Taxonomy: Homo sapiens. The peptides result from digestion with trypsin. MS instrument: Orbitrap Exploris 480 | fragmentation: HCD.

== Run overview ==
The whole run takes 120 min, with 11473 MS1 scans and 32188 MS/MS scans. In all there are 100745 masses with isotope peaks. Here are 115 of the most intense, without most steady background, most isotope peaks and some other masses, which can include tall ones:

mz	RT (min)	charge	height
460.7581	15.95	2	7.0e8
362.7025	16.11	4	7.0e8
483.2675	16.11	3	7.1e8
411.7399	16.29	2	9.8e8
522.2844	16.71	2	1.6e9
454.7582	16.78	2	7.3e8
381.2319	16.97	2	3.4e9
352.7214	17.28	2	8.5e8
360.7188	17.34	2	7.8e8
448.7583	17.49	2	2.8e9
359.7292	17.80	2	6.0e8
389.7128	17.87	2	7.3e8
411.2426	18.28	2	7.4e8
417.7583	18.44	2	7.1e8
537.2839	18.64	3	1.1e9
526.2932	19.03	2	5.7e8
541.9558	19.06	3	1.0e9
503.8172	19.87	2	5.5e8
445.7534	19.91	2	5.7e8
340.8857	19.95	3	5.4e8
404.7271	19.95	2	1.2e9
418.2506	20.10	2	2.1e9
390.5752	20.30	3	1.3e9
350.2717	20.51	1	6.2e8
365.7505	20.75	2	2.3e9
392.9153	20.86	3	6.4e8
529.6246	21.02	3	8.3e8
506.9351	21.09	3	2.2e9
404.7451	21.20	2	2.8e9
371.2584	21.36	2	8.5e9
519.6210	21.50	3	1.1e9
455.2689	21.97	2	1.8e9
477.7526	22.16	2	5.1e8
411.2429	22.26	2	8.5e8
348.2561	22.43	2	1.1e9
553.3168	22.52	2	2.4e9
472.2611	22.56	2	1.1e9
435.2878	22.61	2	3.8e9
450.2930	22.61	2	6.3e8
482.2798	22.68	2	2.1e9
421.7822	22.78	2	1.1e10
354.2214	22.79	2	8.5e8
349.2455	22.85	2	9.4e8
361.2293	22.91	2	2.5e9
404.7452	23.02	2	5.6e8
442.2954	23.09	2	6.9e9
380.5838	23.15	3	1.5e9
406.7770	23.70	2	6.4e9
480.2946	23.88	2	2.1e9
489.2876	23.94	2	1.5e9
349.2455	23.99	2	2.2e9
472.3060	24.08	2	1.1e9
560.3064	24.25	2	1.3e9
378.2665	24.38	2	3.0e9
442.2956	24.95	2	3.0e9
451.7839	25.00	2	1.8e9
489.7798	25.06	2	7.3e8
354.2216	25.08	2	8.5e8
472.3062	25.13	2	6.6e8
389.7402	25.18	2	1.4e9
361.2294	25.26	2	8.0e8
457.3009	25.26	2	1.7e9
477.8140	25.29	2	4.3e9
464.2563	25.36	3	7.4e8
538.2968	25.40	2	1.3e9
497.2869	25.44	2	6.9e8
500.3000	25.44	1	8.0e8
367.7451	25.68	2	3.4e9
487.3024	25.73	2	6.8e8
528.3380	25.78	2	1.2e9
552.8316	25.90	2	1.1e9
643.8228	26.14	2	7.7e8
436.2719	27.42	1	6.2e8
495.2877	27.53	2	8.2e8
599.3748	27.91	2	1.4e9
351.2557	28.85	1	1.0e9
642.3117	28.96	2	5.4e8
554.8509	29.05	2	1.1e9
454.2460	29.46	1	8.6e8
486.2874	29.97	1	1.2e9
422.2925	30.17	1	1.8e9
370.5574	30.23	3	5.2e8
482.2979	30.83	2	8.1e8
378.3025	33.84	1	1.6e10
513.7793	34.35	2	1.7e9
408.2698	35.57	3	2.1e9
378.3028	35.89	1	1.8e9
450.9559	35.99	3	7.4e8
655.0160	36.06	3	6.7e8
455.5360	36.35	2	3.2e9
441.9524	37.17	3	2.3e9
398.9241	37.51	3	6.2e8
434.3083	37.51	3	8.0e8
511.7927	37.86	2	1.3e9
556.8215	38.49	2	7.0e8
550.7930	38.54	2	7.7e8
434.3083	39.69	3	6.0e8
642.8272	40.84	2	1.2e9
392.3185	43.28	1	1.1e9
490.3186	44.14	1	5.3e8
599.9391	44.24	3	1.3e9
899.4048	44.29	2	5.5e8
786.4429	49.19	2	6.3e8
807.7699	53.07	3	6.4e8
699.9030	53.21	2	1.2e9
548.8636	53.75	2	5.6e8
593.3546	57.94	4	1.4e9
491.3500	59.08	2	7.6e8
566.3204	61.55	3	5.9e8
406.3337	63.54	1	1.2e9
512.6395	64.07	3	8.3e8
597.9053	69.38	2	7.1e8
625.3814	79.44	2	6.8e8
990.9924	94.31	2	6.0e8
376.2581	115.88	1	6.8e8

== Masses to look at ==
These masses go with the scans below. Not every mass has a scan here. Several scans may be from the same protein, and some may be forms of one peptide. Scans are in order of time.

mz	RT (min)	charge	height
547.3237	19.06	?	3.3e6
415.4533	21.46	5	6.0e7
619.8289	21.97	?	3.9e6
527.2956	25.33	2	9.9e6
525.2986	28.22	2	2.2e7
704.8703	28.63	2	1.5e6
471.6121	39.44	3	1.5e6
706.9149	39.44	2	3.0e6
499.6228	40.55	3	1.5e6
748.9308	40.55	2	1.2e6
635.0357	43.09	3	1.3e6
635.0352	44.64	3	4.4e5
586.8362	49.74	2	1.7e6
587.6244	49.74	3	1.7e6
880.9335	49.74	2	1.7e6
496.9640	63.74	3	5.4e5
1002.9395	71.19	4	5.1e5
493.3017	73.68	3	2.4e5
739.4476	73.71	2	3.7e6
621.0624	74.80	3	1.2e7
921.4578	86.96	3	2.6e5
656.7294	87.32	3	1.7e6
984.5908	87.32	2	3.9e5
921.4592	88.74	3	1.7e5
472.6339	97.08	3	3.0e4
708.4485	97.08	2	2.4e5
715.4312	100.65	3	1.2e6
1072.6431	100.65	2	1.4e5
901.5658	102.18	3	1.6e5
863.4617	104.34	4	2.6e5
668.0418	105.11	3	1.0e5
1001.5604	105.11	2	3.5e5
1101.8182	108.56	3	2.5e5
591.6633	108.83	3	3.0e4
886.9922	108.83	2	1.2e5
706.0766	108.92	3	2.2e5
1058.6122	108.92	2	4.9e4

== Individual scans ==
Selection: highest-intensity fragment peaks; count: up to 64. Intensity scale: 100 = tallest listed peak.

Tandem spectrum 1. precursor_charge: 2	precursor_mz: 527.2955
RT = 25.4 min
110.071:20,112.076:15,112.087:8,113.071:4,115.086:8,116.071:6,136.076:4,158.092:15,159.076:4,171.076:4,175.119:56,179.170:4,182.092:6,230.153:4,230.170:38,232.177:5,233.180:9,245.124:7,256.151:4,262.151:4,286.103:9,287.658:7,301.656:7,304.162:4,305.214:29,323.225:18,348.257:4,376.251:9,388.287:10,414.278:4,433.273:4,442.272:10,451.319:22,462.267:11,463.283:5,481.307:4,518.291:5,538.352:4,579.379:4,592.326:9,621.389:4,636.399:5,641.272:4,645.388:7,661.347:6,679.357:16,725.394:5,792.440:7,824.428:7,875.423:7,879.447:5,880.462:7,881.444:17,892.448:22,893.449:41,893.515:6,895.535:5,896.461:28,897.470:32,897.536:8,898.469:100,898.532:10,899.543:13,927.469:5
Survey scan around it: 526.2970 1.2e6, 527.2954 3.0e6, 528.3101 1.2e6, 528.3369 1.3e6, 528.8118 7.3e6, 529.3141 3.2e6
Rank 1: [+304.2071]-ASESISR (confidence 0.80)
Protein: Phosphatidylinositol 3,4,5-trisphosphate 5-phosphatase 1 (INPP5D, Q92835), if the peptide is right
Peak assignments:
  112.09 imm R-NH3
  158.09 y1-NH3
  175.12 y1
  245.12 y2-NH3
  262.15 y2
  305.21 cleaved tag
  348.26 a1
  376.25 b1
  462.27 y4
  463.28 b2
  518.29 precursor-H2O(2+)
  592.33 b3
  661.35 b4-H2O
  679.36 b4
  792.44 b5

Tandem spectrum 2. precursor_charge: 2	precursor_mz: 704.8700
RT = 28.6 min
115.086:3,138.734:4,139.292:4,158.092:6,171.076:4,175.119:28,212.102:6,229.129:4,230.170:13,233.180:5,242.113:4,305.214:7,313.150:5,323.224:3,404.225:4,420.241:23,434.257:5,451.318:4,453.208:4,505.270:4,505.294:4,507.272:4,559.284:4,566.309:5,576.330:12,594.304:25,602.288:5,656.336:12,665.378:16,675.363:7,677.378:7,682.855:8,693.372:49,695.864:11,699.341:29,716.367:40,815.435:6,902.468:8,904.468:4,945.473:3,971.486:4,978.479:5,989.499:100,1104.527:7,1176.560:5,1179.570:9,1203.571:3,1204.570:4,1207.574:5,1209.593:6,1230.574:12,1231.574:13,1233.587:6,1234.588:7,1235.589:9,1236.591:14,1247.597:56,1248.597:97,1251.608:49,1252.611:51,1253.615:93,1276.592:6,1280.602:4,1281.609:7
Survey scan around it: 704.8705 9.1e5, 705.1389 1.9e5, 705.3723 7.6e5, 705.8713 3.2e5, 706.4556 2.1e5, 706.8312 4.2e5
Rank 1: [+304.2071]-DSSVPNTGTAR (confidence 0.99)
Protein: Complement C5 (C5, P01031)
Peak assignments:
  158.09 y1-NH3
  175.12 y1
  229.13 y2-NH3
  305.21 cleaved tag
  313.15 int. PNT
  404.23 y4
  420.24 b1
  505.27 y5
  507.27 b2
  566.31 a3
  594.30 b3
  602.29 y6-NH3
  665.38 a4
  675.36 b4-H2O
  693.37 b4
  695.86 precursor-H2O(2+)
  699.34 y7-NH3
  716.37 y7
  815.44 y8
  902.47 y9
  904.47 b6
  971.49 y10-H2O
  989.50 y10

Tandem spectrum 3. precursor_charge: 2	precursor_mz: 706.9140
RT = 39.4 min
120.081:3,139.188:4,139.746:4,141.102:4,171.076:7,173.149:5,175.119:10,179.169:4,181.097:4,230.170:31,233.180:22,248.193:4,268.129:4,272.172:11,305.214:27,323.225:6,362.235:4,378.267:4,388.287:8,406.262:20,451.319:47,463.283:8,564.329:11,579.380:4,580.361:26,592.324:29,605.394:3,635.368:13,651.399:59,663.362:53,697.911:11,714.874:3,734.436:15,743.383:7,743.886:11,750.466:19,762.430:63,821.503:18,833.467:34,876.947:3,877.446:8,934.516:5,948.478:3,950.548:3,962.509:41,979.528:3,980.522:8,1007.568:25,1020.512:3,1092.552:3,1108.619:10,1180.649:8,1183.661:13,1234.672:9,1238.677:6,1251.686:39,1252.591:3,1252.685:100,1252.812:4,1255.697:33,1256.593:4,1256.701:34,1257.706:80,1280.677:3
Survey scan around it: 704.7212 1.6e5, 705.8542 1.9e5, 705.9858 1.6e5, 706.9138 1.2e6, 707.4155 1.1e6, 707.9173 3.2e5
Rank 1: [+304.2071]-TGEAVAEK[+304.2071] (confidence 0.99)
Protein: Complement C5 (C5, P01031)
Peak assignments:
  305.21 cleaved tag
  378.27 a1
  406.26 b1
  451.32 y1
  463.28 b2
  564.33 a3
  580.36 y2
  592.32 b3
  635.37 a4
  651.40 y3
  663.36 b4
  697.91 precursor-H2O(2+)
  734.44 a5
  750.47 y4
  762.43 b5
  821.50 y5
  833.47 b6
  934.52 a7
  950.55 y6
  962.51 b7
  1007.57 y7

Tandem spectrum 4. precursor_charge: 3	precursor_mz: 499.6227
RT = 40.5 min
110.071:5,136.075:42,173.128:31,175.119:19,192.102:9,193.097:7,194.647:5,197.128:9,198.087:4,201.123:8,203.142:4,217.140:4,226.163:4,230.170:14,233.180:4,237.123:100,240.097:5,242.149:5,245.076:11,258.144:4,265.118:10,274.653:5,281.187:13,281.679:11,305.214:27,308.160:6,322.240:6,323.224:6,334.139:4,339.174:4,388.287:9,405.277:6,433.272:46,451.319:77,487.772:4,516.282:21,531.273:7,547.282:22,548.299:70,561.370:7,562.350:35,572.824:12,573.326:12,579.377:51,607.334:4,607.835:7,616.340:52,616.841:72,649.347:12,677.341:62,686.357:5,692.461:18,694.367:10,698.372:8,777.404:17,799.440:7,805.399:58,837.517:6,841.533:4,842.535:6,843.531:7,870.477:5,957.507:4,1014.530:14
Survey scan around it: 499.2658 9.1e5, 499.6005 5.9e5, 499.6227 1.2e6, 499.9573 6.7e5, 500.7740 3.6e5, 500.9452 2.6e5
Rank 1: [+304.2071]-QDEQLQK[+304.2071] (confidence 0.99)
Protein: Clathrin light chain A (CLTA, P09496)
Peak assignments:
  226.16 y1(2+)
  281.68 y2-NH3(2+)
  305.21 cleaved tag
  405.28 a1
  433.27 b1
  451.32 y1
  531.27 b2-NH3
  548.30 b2
  561.37 y2-H2O
  562.35 y2-NH3
  579.38 y2
  649.35 a3
  677.34 b3
  692.46 y3
  777.40 a4
  805.40 b4

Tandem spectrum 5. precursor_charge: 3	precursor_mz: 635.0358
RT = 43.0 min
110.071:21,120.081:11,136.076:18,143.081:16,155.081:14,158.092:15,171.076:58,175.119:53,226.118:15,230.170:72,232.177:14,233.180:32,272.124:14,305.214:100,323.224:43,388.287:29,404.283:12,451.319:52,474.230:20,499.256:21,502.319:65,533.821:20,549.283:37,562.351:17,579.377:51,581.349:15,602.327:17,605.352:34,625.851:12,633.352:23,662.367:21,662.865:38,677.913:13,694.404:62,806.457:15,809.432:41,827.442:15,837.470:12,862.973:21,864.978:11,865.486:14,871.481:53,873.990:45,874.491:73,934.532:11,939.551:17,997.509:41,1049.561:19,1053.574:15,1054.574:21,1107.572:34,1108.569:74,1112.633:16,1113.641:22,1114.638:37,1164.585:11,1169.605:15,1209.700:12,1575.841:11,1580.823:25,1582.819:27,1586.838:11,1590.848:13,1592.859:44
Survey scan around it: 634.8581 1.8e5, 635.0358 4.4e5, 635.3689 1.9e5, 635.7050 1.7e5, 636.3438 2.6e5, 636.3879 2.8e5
Rank 1: [+304.2071]-EDLK[+304.2071]DDQK[+304.2071] (confidence 0.99)
Protein: Complement C5 (C5, P01031)
Peak assignments:
  305.21 cleaved tag
  451.32 y1
  549.28 b2
  562.35 y2-NH3
  579.38 y2
  605.35 b5(2+)
  662.37 b3
  662.87 b6(2+)
  677.91 y6(2+)
  694.40 y3
  809.43 y4
  1209.70 b5

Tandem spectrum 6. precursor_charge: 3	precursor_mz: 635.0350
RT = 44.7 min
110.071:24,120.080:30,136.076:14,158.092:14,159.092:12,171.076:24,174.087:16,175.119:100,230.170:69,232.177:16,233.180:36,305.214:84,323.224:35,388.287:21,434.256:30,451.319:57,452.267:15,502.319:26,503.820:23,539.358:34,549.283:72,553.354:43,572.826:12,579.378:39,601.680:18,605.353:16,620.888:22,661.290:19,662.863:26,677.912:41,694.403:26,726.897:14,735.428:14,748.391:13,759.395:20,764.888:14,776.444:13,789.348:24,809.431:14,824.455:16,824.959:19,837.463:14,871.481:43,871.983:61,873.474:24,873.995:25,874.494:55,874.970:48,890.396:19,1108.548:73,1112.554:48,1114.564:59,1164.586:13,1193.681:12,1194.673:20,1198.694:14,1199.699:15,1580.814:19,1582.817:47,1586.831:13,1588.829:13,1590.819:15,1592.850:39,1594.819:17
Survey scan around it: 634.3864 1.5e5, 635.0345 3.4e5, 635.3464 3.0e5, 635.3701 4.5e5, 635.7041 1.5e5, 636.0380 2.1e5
The same precursor as scan 5, but 2 min later. The peaks in common include that scan's b2, b5(2+), b6(2+), y1, y2, y3, y4 and y6(2+).
Rank 1: [+304.2071]-EDLK[+304.2071]DDQK[+304.2071] (confidence 0.99)
Protein: Complement C5 (C5, P01031)
Peak assignments:
  305.21 cleaved tag
  434.26 b1
  451.32 y1
  549.28 b2
  579.38 y2
  605.35 b5(2+)
  662.86 b6(2+)
  677.91 y6(2+)
  694.40 y3
  726.90 b7(2+)
  735.43 y7(2+)
  809.43 y4

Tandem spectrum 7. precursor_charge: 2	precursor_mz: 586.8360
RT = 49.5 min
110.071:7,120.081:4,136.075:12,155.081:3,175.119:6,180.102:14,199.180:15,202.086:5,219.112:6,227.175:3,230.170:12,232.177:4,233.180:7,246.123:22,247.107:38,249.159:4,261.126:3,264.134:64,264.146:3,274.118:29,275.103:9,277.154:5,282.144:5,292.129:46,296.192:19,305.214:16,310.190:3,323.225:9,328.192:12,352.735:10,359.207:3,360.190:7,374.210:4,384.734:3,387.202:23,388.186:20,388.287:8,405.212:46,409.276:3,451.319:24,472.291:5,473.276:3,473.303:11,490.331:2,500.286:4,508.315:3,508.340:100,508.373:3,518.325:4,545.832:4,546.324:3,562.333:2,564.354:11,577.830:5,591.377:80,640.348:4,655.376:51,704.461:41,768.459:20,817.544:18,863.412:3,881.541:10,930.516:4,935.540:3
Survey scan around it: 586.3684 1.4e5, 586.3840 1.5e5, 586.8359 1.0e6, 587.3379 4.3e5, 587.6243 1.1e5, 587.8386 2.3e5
Rank 1: QYLIM[+15.9949]GK[+304.2071] (confidence 0.99)
Protein: Complement C5 (C5, P01031)
Peak assignments:
  136.08 imm Y
  199.18 int. LI-CO
  227.18 int. LI
  249.16 int. YL-CO
  261.13 int. IM[+15.9949]
  264.13 a2
  274.12 b2-H2O
  275.10 b2-NH3
  277.15 int. YL
  292.13 b2
  305.21 cleaved tag
  352.74 y4-CH4SO(2+)
  374.21 int. LIM[+15.9949]
  384.73 y4(2+)
  387.20 b3-H2O
  388.19 b3-NH3
  405.21 b3
  451.32 y1
  490.33 y2-H2O
  500.29 b4-H2O
  508.34 y2
  577.83 precursor-H2O(2+)
  591.38 y3-CH4SO
  655.38 y3
  704.46 y4-CH4SO
  768.46 y4
  817.54 y5-CH4SO
  881.54 y5

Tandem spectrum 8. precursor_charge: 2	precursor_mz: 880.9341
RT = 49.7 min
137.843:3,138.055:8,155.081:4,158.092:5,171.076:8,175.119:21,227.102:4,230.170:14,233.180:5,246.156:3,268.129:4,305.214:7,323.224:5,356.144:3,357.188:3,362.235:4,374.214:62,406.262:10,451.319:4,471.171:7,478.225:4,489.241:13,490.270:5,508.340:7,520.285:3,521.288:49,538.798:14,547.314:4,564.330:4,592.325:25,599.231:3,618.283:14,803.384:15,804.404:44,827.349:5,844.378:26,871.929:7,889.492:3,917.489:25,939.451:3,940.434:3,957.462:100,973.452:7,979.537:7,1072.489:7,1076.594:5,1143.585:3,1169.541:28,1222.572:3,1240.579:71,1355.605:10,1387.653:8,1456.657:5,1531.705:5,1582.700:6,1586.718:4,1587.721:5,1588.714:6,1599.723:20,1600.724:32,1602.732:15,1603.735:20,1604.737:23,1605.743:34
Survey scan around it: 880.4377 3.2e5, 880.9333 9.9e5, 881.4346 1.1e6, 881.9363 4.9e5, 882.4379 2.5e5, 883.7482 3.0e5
Rank 1: [+304.2071]-TDAPDLPEEN[+0.9840]QAR (confidence 0.99)
Protein: Complement C5 (C5, P01031)
Peak assignments:
  158.09 y1-NH3
  175.12 y1
  227.10 int. PE
  246.16 y2
  305.21 cleaved tag
  356.14 int. PEE
  357.19 y3-NH3
  374.21 y3
  406.26 b1
  471.17 int. PEEN[+0.9840]
  489.24 y4
  521.29 b2
  564.33 a3
  592.33 b3
  599.23 int. PEEN[+0.9840]Q
  618.28 y5
  804.40 b5
  827.35 y7-NH3
  844.38 y7
  871.93 precursor-H2O(2+)
  889.49 a6
  917.49 b6
  939.45 y8-H2O
  940.43 y8-NH3
  957.46 y8
  1072.49 y9
  1143.59 b8
  1169.54 y10
  1222.57 y11-H2O
  1240.58 y11
  1355.61 y12
  1387.65 b10

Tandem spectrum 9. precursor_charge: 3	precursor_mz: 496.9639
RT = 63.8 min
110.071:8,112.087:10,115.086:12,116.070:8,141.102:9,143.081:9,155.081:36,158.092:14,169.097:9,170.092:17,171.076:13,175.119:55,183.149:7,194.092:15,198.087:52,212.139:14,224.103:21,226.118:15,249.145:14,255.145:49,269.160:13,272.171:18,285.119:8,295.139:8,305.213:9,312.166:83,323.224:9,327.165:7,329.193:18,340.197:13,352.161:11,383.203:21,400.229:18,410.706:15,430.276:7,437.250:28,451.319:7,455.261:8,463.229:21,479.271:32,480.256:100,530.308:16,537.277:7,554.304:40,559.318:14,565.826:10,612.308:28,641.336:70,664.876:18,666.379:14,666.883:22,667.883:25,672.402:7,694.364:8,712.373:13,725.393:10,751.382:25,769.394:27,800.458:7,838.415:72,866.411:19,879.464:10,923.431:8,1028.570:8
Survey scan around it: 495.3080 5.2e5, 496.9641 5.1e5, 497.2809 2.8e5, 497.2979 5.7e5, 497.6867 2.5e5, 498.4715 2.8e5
Rank 1: [+304.2071]-RLNEIEAALR (confidence 0.90)
Protein: [F-actin]-monooxygenase MICAL1 (MICAL1, Q8TDZ2)
Peak assignments:
  112.09 imm R-NH3
  158.09 y1-NH3
  175.12 y1
  305.21 cleaved tag
  430.28 y4
  530.31 b6(2+)
  559.32 y5
  565.83 b7(2+)
  672.40 y6
  800.46 b4-NH3
  1028.57 y9

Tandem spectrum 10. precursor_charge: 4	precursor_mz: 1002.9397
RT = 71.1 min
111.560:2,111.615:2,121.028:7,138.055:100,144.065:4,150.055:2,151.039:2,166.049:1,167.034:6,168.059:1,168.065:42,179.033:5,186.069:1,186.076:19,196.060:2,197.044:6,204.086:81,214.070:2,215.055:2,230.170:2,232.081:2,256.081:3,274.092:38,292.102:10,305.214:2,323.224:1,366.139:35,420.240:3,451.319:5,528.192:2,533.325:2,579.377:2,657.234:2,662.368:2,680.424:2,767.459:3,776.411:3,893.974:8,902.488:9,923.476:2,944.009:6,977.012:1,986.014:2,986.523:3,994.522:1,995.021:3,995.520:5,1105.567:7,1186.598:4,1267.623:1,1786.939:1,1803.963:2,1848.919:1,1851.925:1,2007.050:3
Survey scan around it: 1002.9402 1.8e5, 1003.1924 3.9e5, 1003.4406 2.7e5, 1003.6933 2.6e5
Rank 1: [+304.2071]-DIENFN[+2204.7724]STQK[+304.2071] (confidence 0.90)
Protein: Afamin (AFM, P43652)
Peak assignments:
  138.06 oxonium HexNAc fragment
  144.07 oxonium HexNAc fragment
  168.07 oxonium HexNAc-2H2O
  186.08 oxonium HexNAc-H2O
  204.09 oxonium HexNAc
  274.09 oxonium NeuAc-H2O
  292.10 oxonium NeuAc
  305.21 cleaved tag
  366.14 oxonium HexHexNAc
  420.24 b1
  451.32 y1
  528.19 oxonium Hex2HexNAc
  533.33 b2
  579.38 y2
  657.23 oxonium HexHexNAcNeuAc
  662.37 b3
  680.42 y3
  767.46 y4
  776.41 b4
  902.49 Y0(2+)
  923.48 b5
  1105.57 Y2(2+)
  1186.60 Y3(2+)
  1267.62 Y4(2+)
  1803.96 Y0
  2007.05 Y1

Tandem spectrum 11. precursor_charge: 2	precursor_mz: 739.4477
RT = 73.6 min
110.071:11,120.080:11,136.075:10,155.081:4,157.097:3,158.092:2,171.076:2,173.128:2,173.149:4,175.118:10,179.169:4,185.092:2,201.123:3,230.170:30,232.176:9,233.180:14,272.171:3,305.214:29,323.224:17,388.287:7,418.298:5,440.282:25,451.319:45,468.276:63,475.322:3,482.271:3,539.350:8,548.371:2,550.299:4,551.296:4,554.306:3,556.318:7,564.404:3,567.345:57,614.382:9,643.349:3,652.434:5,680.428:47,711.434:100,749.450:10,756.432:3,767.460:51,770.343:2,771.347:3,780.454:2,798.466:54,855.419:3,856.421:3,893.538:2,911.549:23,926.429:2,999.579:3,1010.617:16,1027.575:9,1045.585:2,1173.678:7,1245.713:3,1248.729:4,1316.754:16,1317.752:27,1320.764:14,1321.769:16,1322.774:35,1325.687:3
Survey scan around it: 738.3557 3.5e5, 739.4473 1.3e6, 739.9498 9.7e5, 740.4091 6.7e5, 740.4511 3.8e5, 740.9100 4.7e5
Rank 1: [+304.2071]-YVLSPYK[+304.2071] (confidence 0.99)
Protein: Complement C5 (C5, P01031)
Peak assignments:
  136.08 imm Y
  157.10 int. SP-CO
  173.13 int. LS-CO
  185.09 int. SP
  201.12 int. LS
  305.21 cleaved tag
  440.28 a1
  451.32 y1
  468.28 b1
  539.35 a2
  567.35 b2
  614.38 y2
  652.43 a3
  680.43 b3
  711.43 y3
  749.45 b4-H2O
  767.46 b4
  780.45 y4-H2O
  798.47 y4
  893.54 y5-H2O
  911.55 y5
  999.58 a6
  1010.62 y6
  1027.58 b6

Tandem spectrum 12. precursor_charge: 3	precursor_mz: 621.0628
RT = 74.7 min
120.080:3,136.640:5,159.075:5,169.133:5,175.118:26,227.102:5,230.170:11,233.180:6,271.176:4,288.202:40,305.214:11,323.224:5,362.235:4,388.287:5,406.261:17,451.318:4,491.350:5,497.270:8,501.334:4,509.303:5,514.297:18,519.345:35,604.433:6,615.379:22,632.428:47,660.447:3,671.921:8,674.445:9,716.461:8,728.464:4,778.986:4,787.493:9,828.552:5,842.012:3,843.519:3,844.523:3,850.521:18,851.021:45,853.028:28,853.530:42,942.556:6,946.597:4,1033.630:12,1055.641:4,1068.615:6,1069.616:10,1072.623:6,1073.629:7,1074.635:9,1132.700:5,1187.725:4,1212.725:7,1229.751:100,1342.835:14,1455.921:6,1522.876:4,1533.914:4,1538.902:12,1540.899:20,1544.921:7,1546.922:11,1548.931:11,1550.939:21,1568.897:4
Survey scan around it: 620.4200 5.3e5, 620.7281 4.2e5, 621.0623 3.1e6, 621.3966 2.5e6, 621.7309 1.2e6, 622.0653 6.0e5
Rank 1: [+304.2071]-TLLPVSK[+304.2071]PEIR (confidence 0.99)
Protein: Complement C5 (C5, P01031)
Peak assignments:
  175.12 y1
  227.10 int. PE
  271.18 y2-NH3
  288.20 y2
  305.21 cleaved tag
  406.26 b1
  491.35 a2
  497.27 y4-NH3
  501.33 b2-H2O
  514.30 y4
  519.35 b2
  604.43 a3
  615.38 y8(2+)
  632.43 b3
  671.92 y9(2+)
  674.45 b7(2+)
  716.46 int. PVSK[+304.2071]
  728.46 y10(2+)
  778.99 b9-NH3(2+)
  787.49 b9(2+)
  828.55 b5
  942.56 int. PVSK[+304.2071]PE
  946.60 y5
  1033.63 y6
  1132.70 y7
  1212.73 y8-NH3
  1229.75 y8
  1342.84 y9
  1455.92 y10

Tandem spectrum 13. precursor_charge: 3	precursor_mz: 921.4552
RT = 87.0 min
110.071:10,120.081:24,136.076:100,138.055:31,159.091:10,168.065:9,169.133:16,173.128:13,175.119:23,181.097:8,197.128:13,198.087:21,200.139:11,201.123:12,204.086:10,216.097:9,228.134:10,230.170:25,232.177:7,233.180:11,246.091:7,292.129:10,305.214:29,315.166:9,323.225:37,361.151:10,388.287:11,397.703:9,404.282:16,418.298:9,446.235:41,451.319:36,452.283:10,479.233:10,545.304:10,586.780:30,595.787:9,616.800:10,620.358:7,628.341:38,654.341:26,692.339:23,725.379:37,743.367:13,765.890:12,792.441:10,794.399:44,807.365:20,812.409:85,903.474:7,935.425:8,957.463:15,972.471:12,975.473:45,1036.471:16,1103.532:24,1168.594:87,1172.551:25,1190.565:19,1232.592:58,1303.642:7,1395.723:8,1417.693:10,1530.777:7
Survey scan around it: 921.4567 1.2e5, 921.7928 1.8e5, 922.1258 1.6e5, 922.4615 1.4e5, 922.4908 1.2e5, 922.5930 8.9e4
Rank 1: [+304.2071]-FSDASYQSINIPVTQN[+0.9840]M[+15.9949]VPSSR (confidence 0.98)
Protein: Complement C5 (C5, P01031)
Peak assignments:
  120.08 imm F
  136.08 imm Y
  169.13 int. PV-CO
  173.13 int. SI-CO
  175.12 y1
  197.13 int. PV
  198.09 int. QS-H2O
  200.14 int. IN-CO
  201.12 int. SI
  216.10 int. QS
  228.13 int. IN
  292.13 int. YQ
  305.21 cleaved tag
  315.17 int. SIN
  446.24 y4
  452.28 b1
  545.30 y5
  616.80 y11(2+)
  628.34 y6-CH4SO
  654.34 b3
  692.34 y6
  725.38 b4
  743.37 y7-CH4SO
  794.40 b5-H2O
  807.37 y7
  812.41 b5
  935.43 y8
  957.46 b6-H2O
  972.47 y9-CH4SO
  975.47 b6
  1036.47 y9
  1103.53 b7
  1168.59 y11-CH4SO
  1172.55 b8-H2O
  1190.57 b8
  1232.59 y11
  1303.64 b9
  1395.72 y13-CH4SO
  1417.69 b10
  1530.78 b11

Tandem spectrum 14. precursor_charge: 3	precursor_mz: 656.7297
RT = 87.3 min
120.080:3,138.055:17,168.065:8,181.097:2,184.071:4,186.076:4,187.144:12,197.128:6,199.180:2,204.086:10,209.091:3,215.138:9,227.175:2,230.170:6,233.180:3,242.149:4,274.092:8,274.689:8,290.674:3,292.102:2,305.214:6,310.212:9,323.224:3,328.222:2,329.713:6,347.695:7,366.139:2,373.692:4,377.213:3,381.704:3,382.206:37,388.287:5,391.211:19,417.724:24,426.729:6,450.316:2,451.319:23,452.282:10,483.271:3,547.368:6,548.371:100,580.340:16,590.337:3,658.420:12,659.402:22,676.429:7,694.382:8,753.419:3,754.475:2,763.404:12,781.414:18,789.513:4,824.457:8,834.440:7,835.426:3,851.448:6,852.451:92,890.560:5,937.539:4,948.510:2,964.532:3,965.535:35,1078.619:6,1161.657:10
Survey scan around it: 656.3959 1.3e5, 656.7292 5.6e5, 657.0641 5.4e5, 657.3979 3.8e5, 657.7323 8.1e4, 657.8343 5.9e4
Rank 1: [+304.2071]-FQNSAILTIQPK[+304.2071] (confidence 0.99)
Protein: Complement C5 (C5, P01031)
Peak assignments:
  120.08 imm F
  187.14 int. LT-CO
  197.13 int. LT-H2O
  199.18 int. IL-CO
  215.14 int. LT
  227.18 int. IL
  242.15 int. IQ
  274.69 y2(2+)
  305.21 cleaved tag
  310.21 int. ILT-H2O
  328.22 int. ILT
  451.32 y1
  452.28 b1
  548.37 y2
  580.34 b2
  658.42 y3-H2O
  659.40 y3-NH3
  676.43 y3
  694.38 b3
  753.42 a4
  763.40 b4-H2O
  781.41 b4
  789.51 y4
  824.46 a5
  834.44 b5-H2O
  835.43 b5-NH3
  852.45 b5
  890.56 y5
  937.54 a6
  948.51 b6-NH3
  965.54 b6
  1078.62 b7
  1161.66 b8-H2O

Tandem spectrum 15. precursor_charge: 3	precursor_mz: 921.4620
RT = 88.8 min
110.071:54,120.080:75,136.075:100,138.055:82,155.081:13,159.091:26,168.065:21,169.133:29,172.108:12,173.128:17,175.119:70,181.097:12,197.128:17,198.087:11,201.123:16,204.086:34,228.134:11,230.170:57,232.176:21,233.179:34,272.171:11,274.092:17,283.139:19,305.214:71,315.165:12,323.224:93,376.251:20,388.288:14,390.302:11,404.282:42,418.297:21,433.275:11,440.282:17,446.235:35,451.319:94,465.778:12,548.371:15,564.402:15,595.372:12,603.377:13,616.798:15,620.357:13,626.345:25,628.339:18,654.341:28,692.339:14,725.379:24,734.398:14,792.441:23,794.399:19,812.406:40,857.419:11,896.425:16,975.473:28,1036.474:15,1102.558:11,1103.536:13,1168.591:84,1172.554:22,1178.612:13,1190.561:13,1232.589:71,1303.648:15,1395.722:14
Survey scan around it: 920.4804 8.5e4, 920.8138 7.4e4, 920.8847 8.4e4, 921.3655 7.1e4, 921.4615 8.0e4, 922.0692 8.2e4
The same precursor as scan 13, but 2 min later. Shared peaks include scan 13's b8, b9, y1, y4, y6, y9, y11 and y11(2+).
Rank 1: [+304.2071]-FSDASYQSINIPVTQN[+0.9840]M[+15.9949]VPSSR (confidence 0.80); [+304.2071]-FSDASYQSINIPVTQ[+0.9840]NM[+15.9949]VPSSR (confidence 0.10)
Protein: Complement C5 (C5, P01031)
Peak assignments for the first candidate:
  120.08 imm F
  136.08 imm Y
  175.12 y1
  305.21 cleaved tag
  315.17 int. SIN
  446.24 y4
  616.80 y11(2+)
  626.35 a3
  628.34 y6-CH4SO
  654.34 b3
  692.34 y6
  725.38 b4
  794.40 b5-H2O
  812.41 b5
  975.47 b6
  1036.47 y9
  1103.54 b7
  1168.59 y11-CH4SO
  1172.55 b8-H2O
  1190.56 b8
  1232.59 y11
  1303.65 b9
  1395.72 y13-CH4SO

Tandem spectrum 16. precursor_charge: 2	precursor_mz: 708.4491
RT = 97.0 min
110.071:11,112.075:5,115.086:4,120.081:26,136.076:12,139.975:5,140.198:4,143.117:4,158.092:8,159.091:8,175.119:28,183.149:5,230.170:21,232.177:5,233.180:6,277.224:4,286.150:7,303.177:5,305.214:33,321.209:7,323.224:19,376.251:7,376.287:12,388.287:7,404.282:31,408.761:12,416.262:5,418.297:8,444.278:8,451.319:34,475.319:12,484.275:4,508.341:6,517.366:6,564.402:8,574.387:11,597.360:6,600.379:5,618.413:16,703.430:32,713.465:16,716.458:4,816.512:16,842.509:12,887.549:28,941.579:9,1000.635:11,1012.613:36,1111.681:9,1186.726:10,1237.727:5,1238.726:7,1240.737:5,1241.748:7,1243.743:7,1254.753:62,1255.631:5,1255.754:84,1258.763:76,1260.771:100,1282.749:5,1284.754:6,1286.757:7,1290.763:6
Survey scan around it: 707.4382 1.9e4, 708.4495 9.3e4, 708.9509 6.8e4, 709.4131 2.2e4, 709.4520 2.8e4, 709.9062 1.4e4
Rank 1: [+304.2071]-VAVELALLGAR (confidence 0.99)
Protein: [F-actin]-monooxygenase MICAL1 (MICAL1, Q8TDZ2)
Peak assignments:
  158.09 y1-NH3
  175.12 y1
  286.15 y3-NH3
  303.18 y3
  305.21 cleaved tag
  376.29 a1
  404.28 b1
  416.26 y4
  475.32 b2
  574.39 b3
  600.38 y6
  703.43 b4
  713.47 y7
  816.51 b5
  842.51 y8
  887.55 b6
  941.58 y9
  1000.64 b7
  1012.61 y10

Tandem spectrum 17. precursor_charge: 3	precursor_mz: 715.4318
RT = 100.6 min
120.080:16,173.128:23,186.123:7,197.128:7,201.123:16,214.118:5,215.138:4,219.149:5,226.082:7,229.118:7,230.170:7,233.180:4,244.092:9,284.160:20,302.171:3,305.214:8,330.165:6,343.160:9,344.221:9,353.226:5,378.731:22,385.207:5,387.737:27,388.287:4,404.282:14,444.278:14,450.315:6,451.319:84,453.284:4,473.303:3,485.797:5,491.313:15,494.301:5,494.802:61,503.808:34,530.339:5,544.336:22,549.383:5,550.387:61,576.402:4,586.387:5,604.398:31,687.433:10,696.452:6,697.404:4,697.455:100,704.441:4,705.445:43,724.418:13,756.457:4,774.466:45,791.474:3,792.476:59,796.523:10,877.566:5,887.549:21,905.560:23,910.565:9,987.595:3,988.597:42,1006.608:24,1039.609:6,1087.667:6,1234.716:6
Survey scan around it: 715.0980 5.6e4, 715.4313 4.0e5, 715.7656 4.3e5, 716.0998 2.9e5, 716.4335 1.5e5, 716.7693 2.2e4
Rank 1: [+304.2071]-VSITSITVENVFVK[+304.2071] (confidence 0.99)
Protein: Complement C5 (C5, P01031)
Peak assignments:
  120.08 imm F
  173.13 int. SI-CO
  186.12 int. NV-CO
  197.13 int. IT-H2O
  201.12 int. SI
  214.12 int. NV
  215.14 int. IT
  226.08 int. EN-H2O
  229.12 int. VE
  244.09 int. EN
  284.16 int. SIT-H2O
  302.17 int. SIT
  305.21 cleaved tag
  330.17 int. TVE
  343.16 int. VEN
  404.28 b1
  451.32 y1
  473.30 b2-H2O
  491.31 b2
  550.39 y2
  576.40 a3
  586.39 b3-H2O
  604.40 b3
  687.43 b4-H2O
  697.46 y3
  705.45 b4
  774.47 b5-H2O
  792.48 b5
  796.52 y4
  877.57 a6
  887.55 b6-H2O
  905.56 b6
  910.57 y5
  988.60 b7-H2O
  1006.61 b7
  1039.61 y6
  1087.67 b8-H2O
  1234.72 b9

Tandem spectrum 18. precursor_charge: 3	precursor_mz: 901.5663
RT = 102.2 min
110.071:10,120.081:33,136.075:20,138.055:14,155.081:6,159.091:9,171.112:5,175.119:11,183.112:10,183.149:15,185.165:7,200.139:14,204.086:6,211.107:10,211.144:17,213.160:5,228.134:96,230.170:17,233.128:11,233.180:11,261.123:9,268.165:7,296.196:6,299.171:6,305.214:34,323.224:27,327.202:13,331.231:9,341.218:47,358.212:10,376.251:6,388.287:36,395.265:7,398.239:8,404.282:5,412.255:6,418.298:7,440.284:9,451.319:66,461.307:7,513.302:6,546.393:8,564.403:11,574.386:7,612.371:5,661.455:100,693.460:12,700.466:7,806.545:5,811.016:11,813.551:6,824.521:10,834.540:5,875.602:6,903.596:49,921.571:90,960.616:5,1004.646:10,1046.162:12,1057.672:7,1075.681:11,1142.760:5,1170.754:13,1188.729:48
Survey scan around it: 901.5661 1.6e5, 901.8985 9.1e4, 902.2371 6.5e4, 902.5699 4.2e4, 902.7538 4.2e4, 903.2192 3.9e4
Rank 1: LNLVATPLFLK[+304.2071]PGIPYPIK[+304.2071] (confidence 0.99)
Protein: Complement C5 (C5, P01031)
Peak assignments:
  120.08 imm F
  136.08 imm Y
  155.08 int. PG
  171.11 int. VA
  183.15 int. PL-CO
  185.17 int. LV-CO
  200.14 a2
  211.11 b2-NH3
  211.14 int. PL
  213.16 int. LV
  228.13 b2
  233.13 int. PY-CO
  261.12 int. PY
  268.17 int. PGI
  305.21 cleaved tag
  327.20 int. NLV
  331.23 y3(2+)
  341.22 b3
  358.21 int. PLF
  398.24 int. NLVA
  440.28 b4
  451.32 y1
  546.39 y2-H2O
  564.40 y2
  612.37 b6
  661.46 y3
  693.46 int. FLK[+304.2071]
  700.47 int. LK[+304.2071]PG
  806.55 int. LFLK[+304.2071]
  811.02 y9(2+)
  824.52 y4
  903.60 int. PLFLK[+304.2071]
  921.57 y5
  1046.16 y13(2+)
  1188.73 y8

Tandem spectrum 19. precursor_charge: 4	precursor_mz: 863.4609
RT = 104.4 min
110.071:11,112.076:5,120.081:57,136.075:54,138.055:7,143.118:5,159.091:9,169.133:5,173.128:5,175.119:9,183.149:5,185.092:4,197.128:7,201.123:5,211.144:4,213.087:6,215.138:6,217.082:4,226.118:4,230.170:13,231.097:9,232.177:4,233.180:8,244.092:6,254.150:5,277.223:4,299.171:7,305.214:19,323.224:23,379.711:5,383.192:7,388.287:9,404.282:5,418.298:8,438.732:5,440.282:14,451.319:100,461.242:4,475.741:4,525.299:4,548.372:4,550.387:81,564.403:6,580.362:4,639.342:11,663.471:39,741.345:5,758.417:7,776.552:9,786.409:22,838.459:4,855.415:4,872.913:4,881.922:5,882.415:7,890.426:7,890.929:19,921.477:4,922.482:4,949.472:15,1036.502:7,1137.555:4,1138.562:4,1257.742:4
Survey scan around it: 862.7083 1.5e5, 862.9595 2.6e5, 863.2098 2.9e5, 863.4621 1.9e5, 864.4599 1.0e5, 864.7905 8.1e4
Rank 1: [+304.2071]-YGGGFYSTQDTINAIEGLTEYSLLVK[+304.2071] as its M+3 isotope (confidence 0.90)
Protein: Complement C5 (C5, P01031)
Peak assignments:
  120.08 imm F
  136.08 imm Y
  173.13 int. SL-CO
  197.13 int. TI-H2O
  201.12 int. SL
  213.09 int. TE-H2O
  215.14 int. TI
  217.08 int. DT
  231.10 int. TE
  244.09 int. QD
  299.17 int. INA
  305.21 cleaved tag
  440.28 a1
  451.32 y1
  525.30 b2
  550.39 y2
  639.34 b4
  663.47 y3
  758.42 a5
  776.55 y4
  786.41 b5
  921.48 a6
  922.48 a6 M+1
  949.47 b6
  1036.50 b7
  1137.56 b8
  1138.56 b8 M+1

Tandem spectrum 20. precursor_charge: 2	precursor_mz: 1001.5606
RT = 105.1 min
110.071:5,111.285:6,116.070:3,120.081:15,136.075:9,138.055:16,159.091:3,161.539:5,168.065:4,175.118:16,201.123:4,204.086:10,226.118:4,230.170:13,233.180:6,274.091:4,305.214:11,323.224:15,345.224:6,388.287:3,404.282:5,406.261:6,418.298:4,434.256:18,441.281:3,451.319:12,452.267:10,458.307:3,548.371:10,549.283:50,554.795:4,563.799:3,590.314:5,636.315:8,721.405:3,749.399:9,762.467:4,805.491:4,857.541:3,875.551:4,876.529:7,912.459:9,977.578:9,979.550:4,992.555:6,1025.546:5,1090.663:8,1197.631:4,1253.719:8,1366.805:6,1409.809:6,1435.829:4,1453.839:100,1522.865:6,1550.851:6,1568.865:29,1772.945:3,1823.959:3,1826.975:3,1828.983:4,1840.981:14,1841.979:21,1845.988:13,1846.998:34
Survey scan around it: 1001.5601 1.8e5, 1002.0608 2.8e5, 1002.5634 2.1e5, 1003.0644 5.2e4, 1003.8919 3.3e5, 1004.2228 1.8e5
Rank 1: [+304.2071]-EN[+0.9840]SLYLTAFTVIGIR (confidence 0.99)
Protein: Complement C5 (C5, P01031)
Peak assignments:
  120.08 imm F
  136.08 imm Y
  175.12 y1
  201.12 int. SL
  305.21 cleaved tag
  345.22 y3
  406.26 a1
  434.26 b1
  441.28 y4-NH3
  458.31 y4
  549.28 b2
  636.32 b3
  721.41 a4
  749.40 b4
  805.49 y7
  876.53 y8
  912.46 b5
  977.58 y9
  992.56 precursor-H2O(2+)
  1025.55 b6
  1090.66 y10
  1197.63 b8
  1253.72 y11
  1366.81 y12
  1435.83 y13-H2O
  1453.84 y13
  1550.85 y14-H2O
  1568.87 y14

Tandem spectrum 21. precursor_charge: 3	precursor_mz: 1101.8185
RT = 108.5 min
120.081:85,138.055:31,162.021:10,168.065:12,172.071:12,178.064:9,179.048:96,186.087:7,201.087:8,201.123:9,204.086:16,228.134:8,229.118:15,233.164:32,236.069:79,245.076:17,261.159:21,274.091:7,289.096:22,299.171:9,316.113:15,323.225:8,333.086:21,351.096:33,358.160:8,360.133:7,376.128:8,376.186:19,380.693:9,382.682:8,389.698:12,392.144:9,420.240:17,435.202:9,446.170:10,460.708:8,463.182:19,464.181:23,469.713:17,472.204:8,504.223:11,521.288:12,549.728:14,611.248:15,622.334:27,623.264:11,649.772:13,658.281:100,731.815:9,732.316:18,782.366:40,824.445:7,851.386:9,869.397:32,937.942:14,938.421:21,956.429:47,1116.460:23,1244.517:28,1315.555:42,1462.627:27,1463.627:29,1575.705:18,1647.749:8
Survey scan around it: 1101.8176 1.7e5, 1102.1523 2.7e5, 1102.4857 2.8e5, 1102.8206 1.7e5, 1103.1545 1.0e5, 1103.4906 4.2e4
Rank 1: [+304.2071]-DTTC[+57.0215]SSC[+57.0215]QAFLANLDEFAEDIFLN[+0.9840]GC[+57.0215] (confidence 0.60); [+304.2071]-DTTC[+57.0215]SSC[+57.0215]QAFLANLEDFAEDIFLN[+0.9840]GC[+57.0215] (confidence 0.15); [+304.2071]-DTTC[+57.0215]SSC[+57.0215]QAFLAN[+0.9840]LDEFAEDIFLNGC[+57.0215] (confidence 0.10)
Protein: Complement C5 (C5, P01031), if the peptide is right
Peak assignments for the first candidate:
  120.08 imm F
  179.05 y1
  186.09 int. AN
  201.09 int. AE
  201.12 int. LD-CO
  228.13 int. NL
  229.12 int. LD
  233.16 int. FL-CO
  236.07 y2
  245.08 int. DE
  261.16 int. FL
  289.10 int. C[+57.0215]Q
  299.17 int. LAN
  316.11 int. AED
  333.09 y3-H2O
  351.10 y3
  358.16 int. LDE
  360.13 int. C[+57.0215]QA
  376.13 int. SC[+57.0215]Q
  376.19 int. DIF
  392.14 int. DEF
  420.24 b1
  446.17 y4-H2O
  463.18 int. DEFA
  464.18 y4
  472.20 int. NLDE
  521.29 b2
  611.25 y5
  622.33 b3
  782.37 b4
  851.39 b5-H2O
  869.40 b5
  938.42 b6-H2O
  956.43 b6
  1116.46 b7
  1244.52 b8
  1315.56 b9
  1462.63 b10
  1463.63 b10 M+1
  1575.71 b11

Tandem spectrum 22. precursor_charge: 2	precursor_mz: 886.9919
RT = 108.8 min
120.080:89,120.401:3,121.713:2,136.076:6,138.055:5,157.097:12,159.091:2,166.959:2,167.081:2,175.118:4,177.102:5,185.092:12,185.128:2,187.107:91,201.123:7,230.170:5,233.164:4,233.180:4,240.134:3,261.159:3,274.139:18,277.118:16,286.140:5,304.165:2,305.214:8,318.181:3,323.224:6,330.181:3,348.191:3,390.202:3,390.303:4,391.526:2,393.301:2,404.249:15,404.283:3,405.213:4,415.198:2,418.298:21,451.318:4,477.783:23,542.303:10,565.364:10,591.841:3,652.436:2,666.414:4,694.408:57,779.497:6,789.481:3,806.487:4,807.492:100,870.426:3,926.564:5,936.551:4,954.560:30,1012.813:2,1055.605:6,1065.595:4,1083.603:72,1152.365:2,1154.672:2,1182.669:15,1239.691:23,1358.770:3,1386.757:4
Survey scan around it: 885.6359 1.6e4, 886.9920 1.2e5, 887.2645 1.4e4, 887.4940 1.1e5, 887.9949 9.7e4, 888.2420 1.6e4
Rank 1: [+304.2071]-IFELFEVGFLSPA (confidence 0.99)
Protein: Complement C5 (C5, P01031)
Peak assignments:
  120.08 imm F
  157.10 int. VG
  167.08 int. SP-H2O
  185.09 int. SP
  187.11 y2
  201.12 int. LS
  233.16 int. LF-CO
  261.16 int. LF
  274.14 y3
  277.12 int. FE
  286.14 int. EVG
  304.17 int. VGF
  305.21 cleaved tag
  318.18 int. GFL
  330.18 int. FLS-H2O
  348.19 int. FLS
  390.20 int. FEL
  390.30 a1
  405.21 int. GFLS
  418.30 b1
  565.36 b2
  666.41 a3
  694.41 b3
  779.50 a4
  789.48 b4-H2O
  807.49 b4
  926.56 a5
  936.55 b5-H2O
  954.56 b5
  1055.61 a6
  1065.60 b6-H2O
  1083.60 b6
  1154.67 a7
  1182.67 b7
  1239.69 b8
  1358.77 a9
  1386.76 b9

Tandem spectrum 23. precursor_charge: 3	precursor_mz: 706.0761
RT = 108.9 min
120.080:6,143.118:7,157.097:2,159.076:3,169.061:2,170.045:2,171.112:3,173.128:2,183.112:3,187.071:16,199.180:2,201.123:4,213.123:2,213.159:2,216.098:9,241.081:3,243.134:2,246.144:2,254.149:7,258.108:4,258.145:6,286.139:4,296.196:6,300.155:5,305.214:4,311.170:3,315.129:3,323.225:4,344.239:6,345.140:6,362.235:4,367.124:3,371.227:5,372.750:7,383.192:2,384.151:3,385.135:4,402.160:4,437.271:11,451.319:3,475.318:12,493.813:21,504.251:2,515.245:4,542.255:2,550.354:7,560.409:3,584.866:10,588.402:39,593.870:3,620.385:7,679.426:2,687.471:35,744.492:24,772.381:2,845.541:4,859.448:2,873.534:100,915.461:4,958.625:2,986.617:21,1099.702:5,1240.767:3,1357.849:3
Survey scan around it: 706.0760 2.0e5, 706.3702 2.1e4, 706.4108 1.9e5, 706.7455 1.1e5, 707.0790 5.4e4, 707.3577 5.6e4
Rank 1: [+304.2071]-GLLVGEILSAVLSQEGIN (confidence 0.99)
Protein: Complement C5 (C5, P01031)
Peak assignments:
  143.12 int. AV-CO
  157.10 int. VG
  159.08 int. SA
  169.06 int. GE-H2O
  171.11 int. AV
  173.13 int. LS-CO
  183.11 int. LS-H2O
  187.07 int. GE
  201.12 int. LS
  213.16 int. LV
  216.10 int. SQ
  243.13 int. EI
  246.14 y2
  258.11 int. QE
  258.15 int. SAV
  286.14 y3-NH3
  300.16 int. GEI
  305.21 cleaved tag
  315.13 int. QEG
  345.14 int. SQE
  362.24 b1
  371.23 int. LSAV
  402.16 int. SQEG
  475.32 b2
  542.26 y5-H2O
  560.41 a3
  588.40 b3
  687.47 b4
  744.49 b5
  845.54 a6
  859.45 y8
  873.53 b6
  958.63 a7
  986.62 b7
  1099.70 b8

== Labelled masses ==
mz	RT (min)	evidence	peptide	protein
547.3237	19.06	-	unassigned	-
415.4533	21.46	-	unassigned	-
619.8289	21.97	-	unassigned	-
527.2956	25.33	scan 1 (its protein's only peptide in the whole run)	[+304.2071]-ASESISR (uncertain)	INPP5D, if the peptide is right (rests on one peptide)
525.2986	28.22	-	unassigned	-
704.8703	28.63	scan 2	[+304.2071]-DSSVPNTGTAR	C5
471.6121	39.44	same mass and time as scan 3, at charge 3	[+304.2071]-TGEAVAEK[+304.2071]	C5
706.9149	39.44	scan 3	[+304.2071]-TGEAVAEK[+304.2071]	C5
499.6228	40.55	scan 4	[+304.2071]-QDEQLQK[+304.2071]	CLTA
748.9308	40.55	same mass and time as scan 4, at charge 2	[+304.2071]-QDEQLQK[+304.2071]	CLTA
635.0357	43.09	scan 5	[+304.2071]-EDLK[+304.2071]DDQK[+304.2071]	C5
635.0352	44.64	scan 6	[+304.2071]-EDLK[+304.2071]DDQK[+304.2071]	C5
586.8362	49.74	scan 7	QYLIM[+15.9949]GK[+304.2071]	C5
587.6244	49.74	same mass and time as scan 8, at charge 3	[+304.2071]-TDAPDLPEEN[+0.9840]QAR	C5
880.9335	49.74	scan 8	[+304.2071]-TDAPDLPEEN[+0.9840]QAR	C5
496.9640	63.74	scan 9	[+304.2071]-RLNEIEAALR	MICAL1
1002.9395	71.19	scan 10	[+304.2071]-DIENFN[+2204.7724]STQK[+304.2071]	AFM
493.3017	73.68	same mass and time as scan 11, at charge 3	[+304.2071]-YVLSPYK[+304.2071]	C5
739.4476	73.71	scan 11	[+304.2071]-YVLSPYK[+304.2071]	C5
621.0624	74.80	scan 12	[+304.2071]-TLLPVSK[+304.2071]PEIR	C5
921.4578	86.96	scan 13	[+304.2071]-FSDASYQSINIPVTQN[+0.9840]M[+15.9949]VPSSR	C5
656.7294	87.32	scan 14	[+304.2071]-FQNSAILTIQPK[+304.2071]	C5
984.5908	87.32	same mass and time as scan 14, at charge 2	[+304.2071]-FQNSAILTIQPK[+304.2071]	C5
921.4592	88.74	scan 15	[+304.2071]-FSDASYQSINIPVTQN[+0.9840]M[+15.9949]VPSSR (uncertain)	C5
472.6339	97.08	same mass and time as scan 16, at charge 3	[+304.2071]-VAVELALLGAR	MICAL1
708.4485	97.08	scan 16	[+304.2071]-VAVELALLGAR	MICAL1
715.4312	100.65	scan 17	[+304.2071]-VSITSITVENVFVK[+304.2071]	C5
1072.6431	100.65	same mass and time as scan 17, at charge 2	[+304.2071]-VSITSITVENVFVK[+304.2071]	C5
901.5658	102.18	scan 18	LNLVATPLFLK[+304.2071]PGIPYPIK[+304.2071]	C5
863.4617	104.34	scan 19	[+304.2071]-YGGGFYSTQDTINAIEGLTEYSLLVK[+304.2071] as its M+3 isotope	C5
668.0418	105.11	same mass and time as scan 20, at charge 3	[+304.2071]-EN[+0.9840]SLYLTAFTVIGIR	C5
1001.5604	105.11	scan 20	[+304.2071]-EN[+0.9840]SLYLTAFTVIGIR	C5
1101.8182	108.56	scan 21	[+304.2071]-DTTC[+57.0215]SSC[+57.0215]QAFLANLDEFAEDIFLN[+0.9840]GC[+57.0215] (uncertain)	C5, if the peptide is right
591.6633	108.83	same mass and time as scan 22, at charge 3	[+304.2071]-IFELFEVGFLSPA	C5
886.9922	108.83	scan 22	[+304.2071]-IFELFEVGFLSPA	C5
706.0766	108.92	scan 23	[+304.2071]-GLLVGEILSAVLSQEGIN	C5
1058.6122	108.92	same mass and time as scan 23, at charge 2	[+304.2071]-GLLVGEILSAVLSQEGIN	C5

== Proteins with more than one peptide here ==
- Scans 2, 3, 5, 6, 7, 8, 11, 12, 13, 14, 15, 17, 18, 19, 20, 22 and 23: 15 peptides of Complement C5 (C5, P01031). These scans cover residues 79-90, 273-280, 347-372, 437-449, 518-539, 756-766, 981-998, 1139-1153, 1236-1246, 1280-1305, 1479-1491, 1563-1576, 1587-1594 and 1616-1622 of its 1676 residues. Scan 21 may belong here too.
- Scans 9 and 16: 2 peptides of [F-actin]-monooxygenase MICAL1 (MICAL1, Q8TDZ2). These scans cover residues 99-109 and 934-943 of its 1067 residues.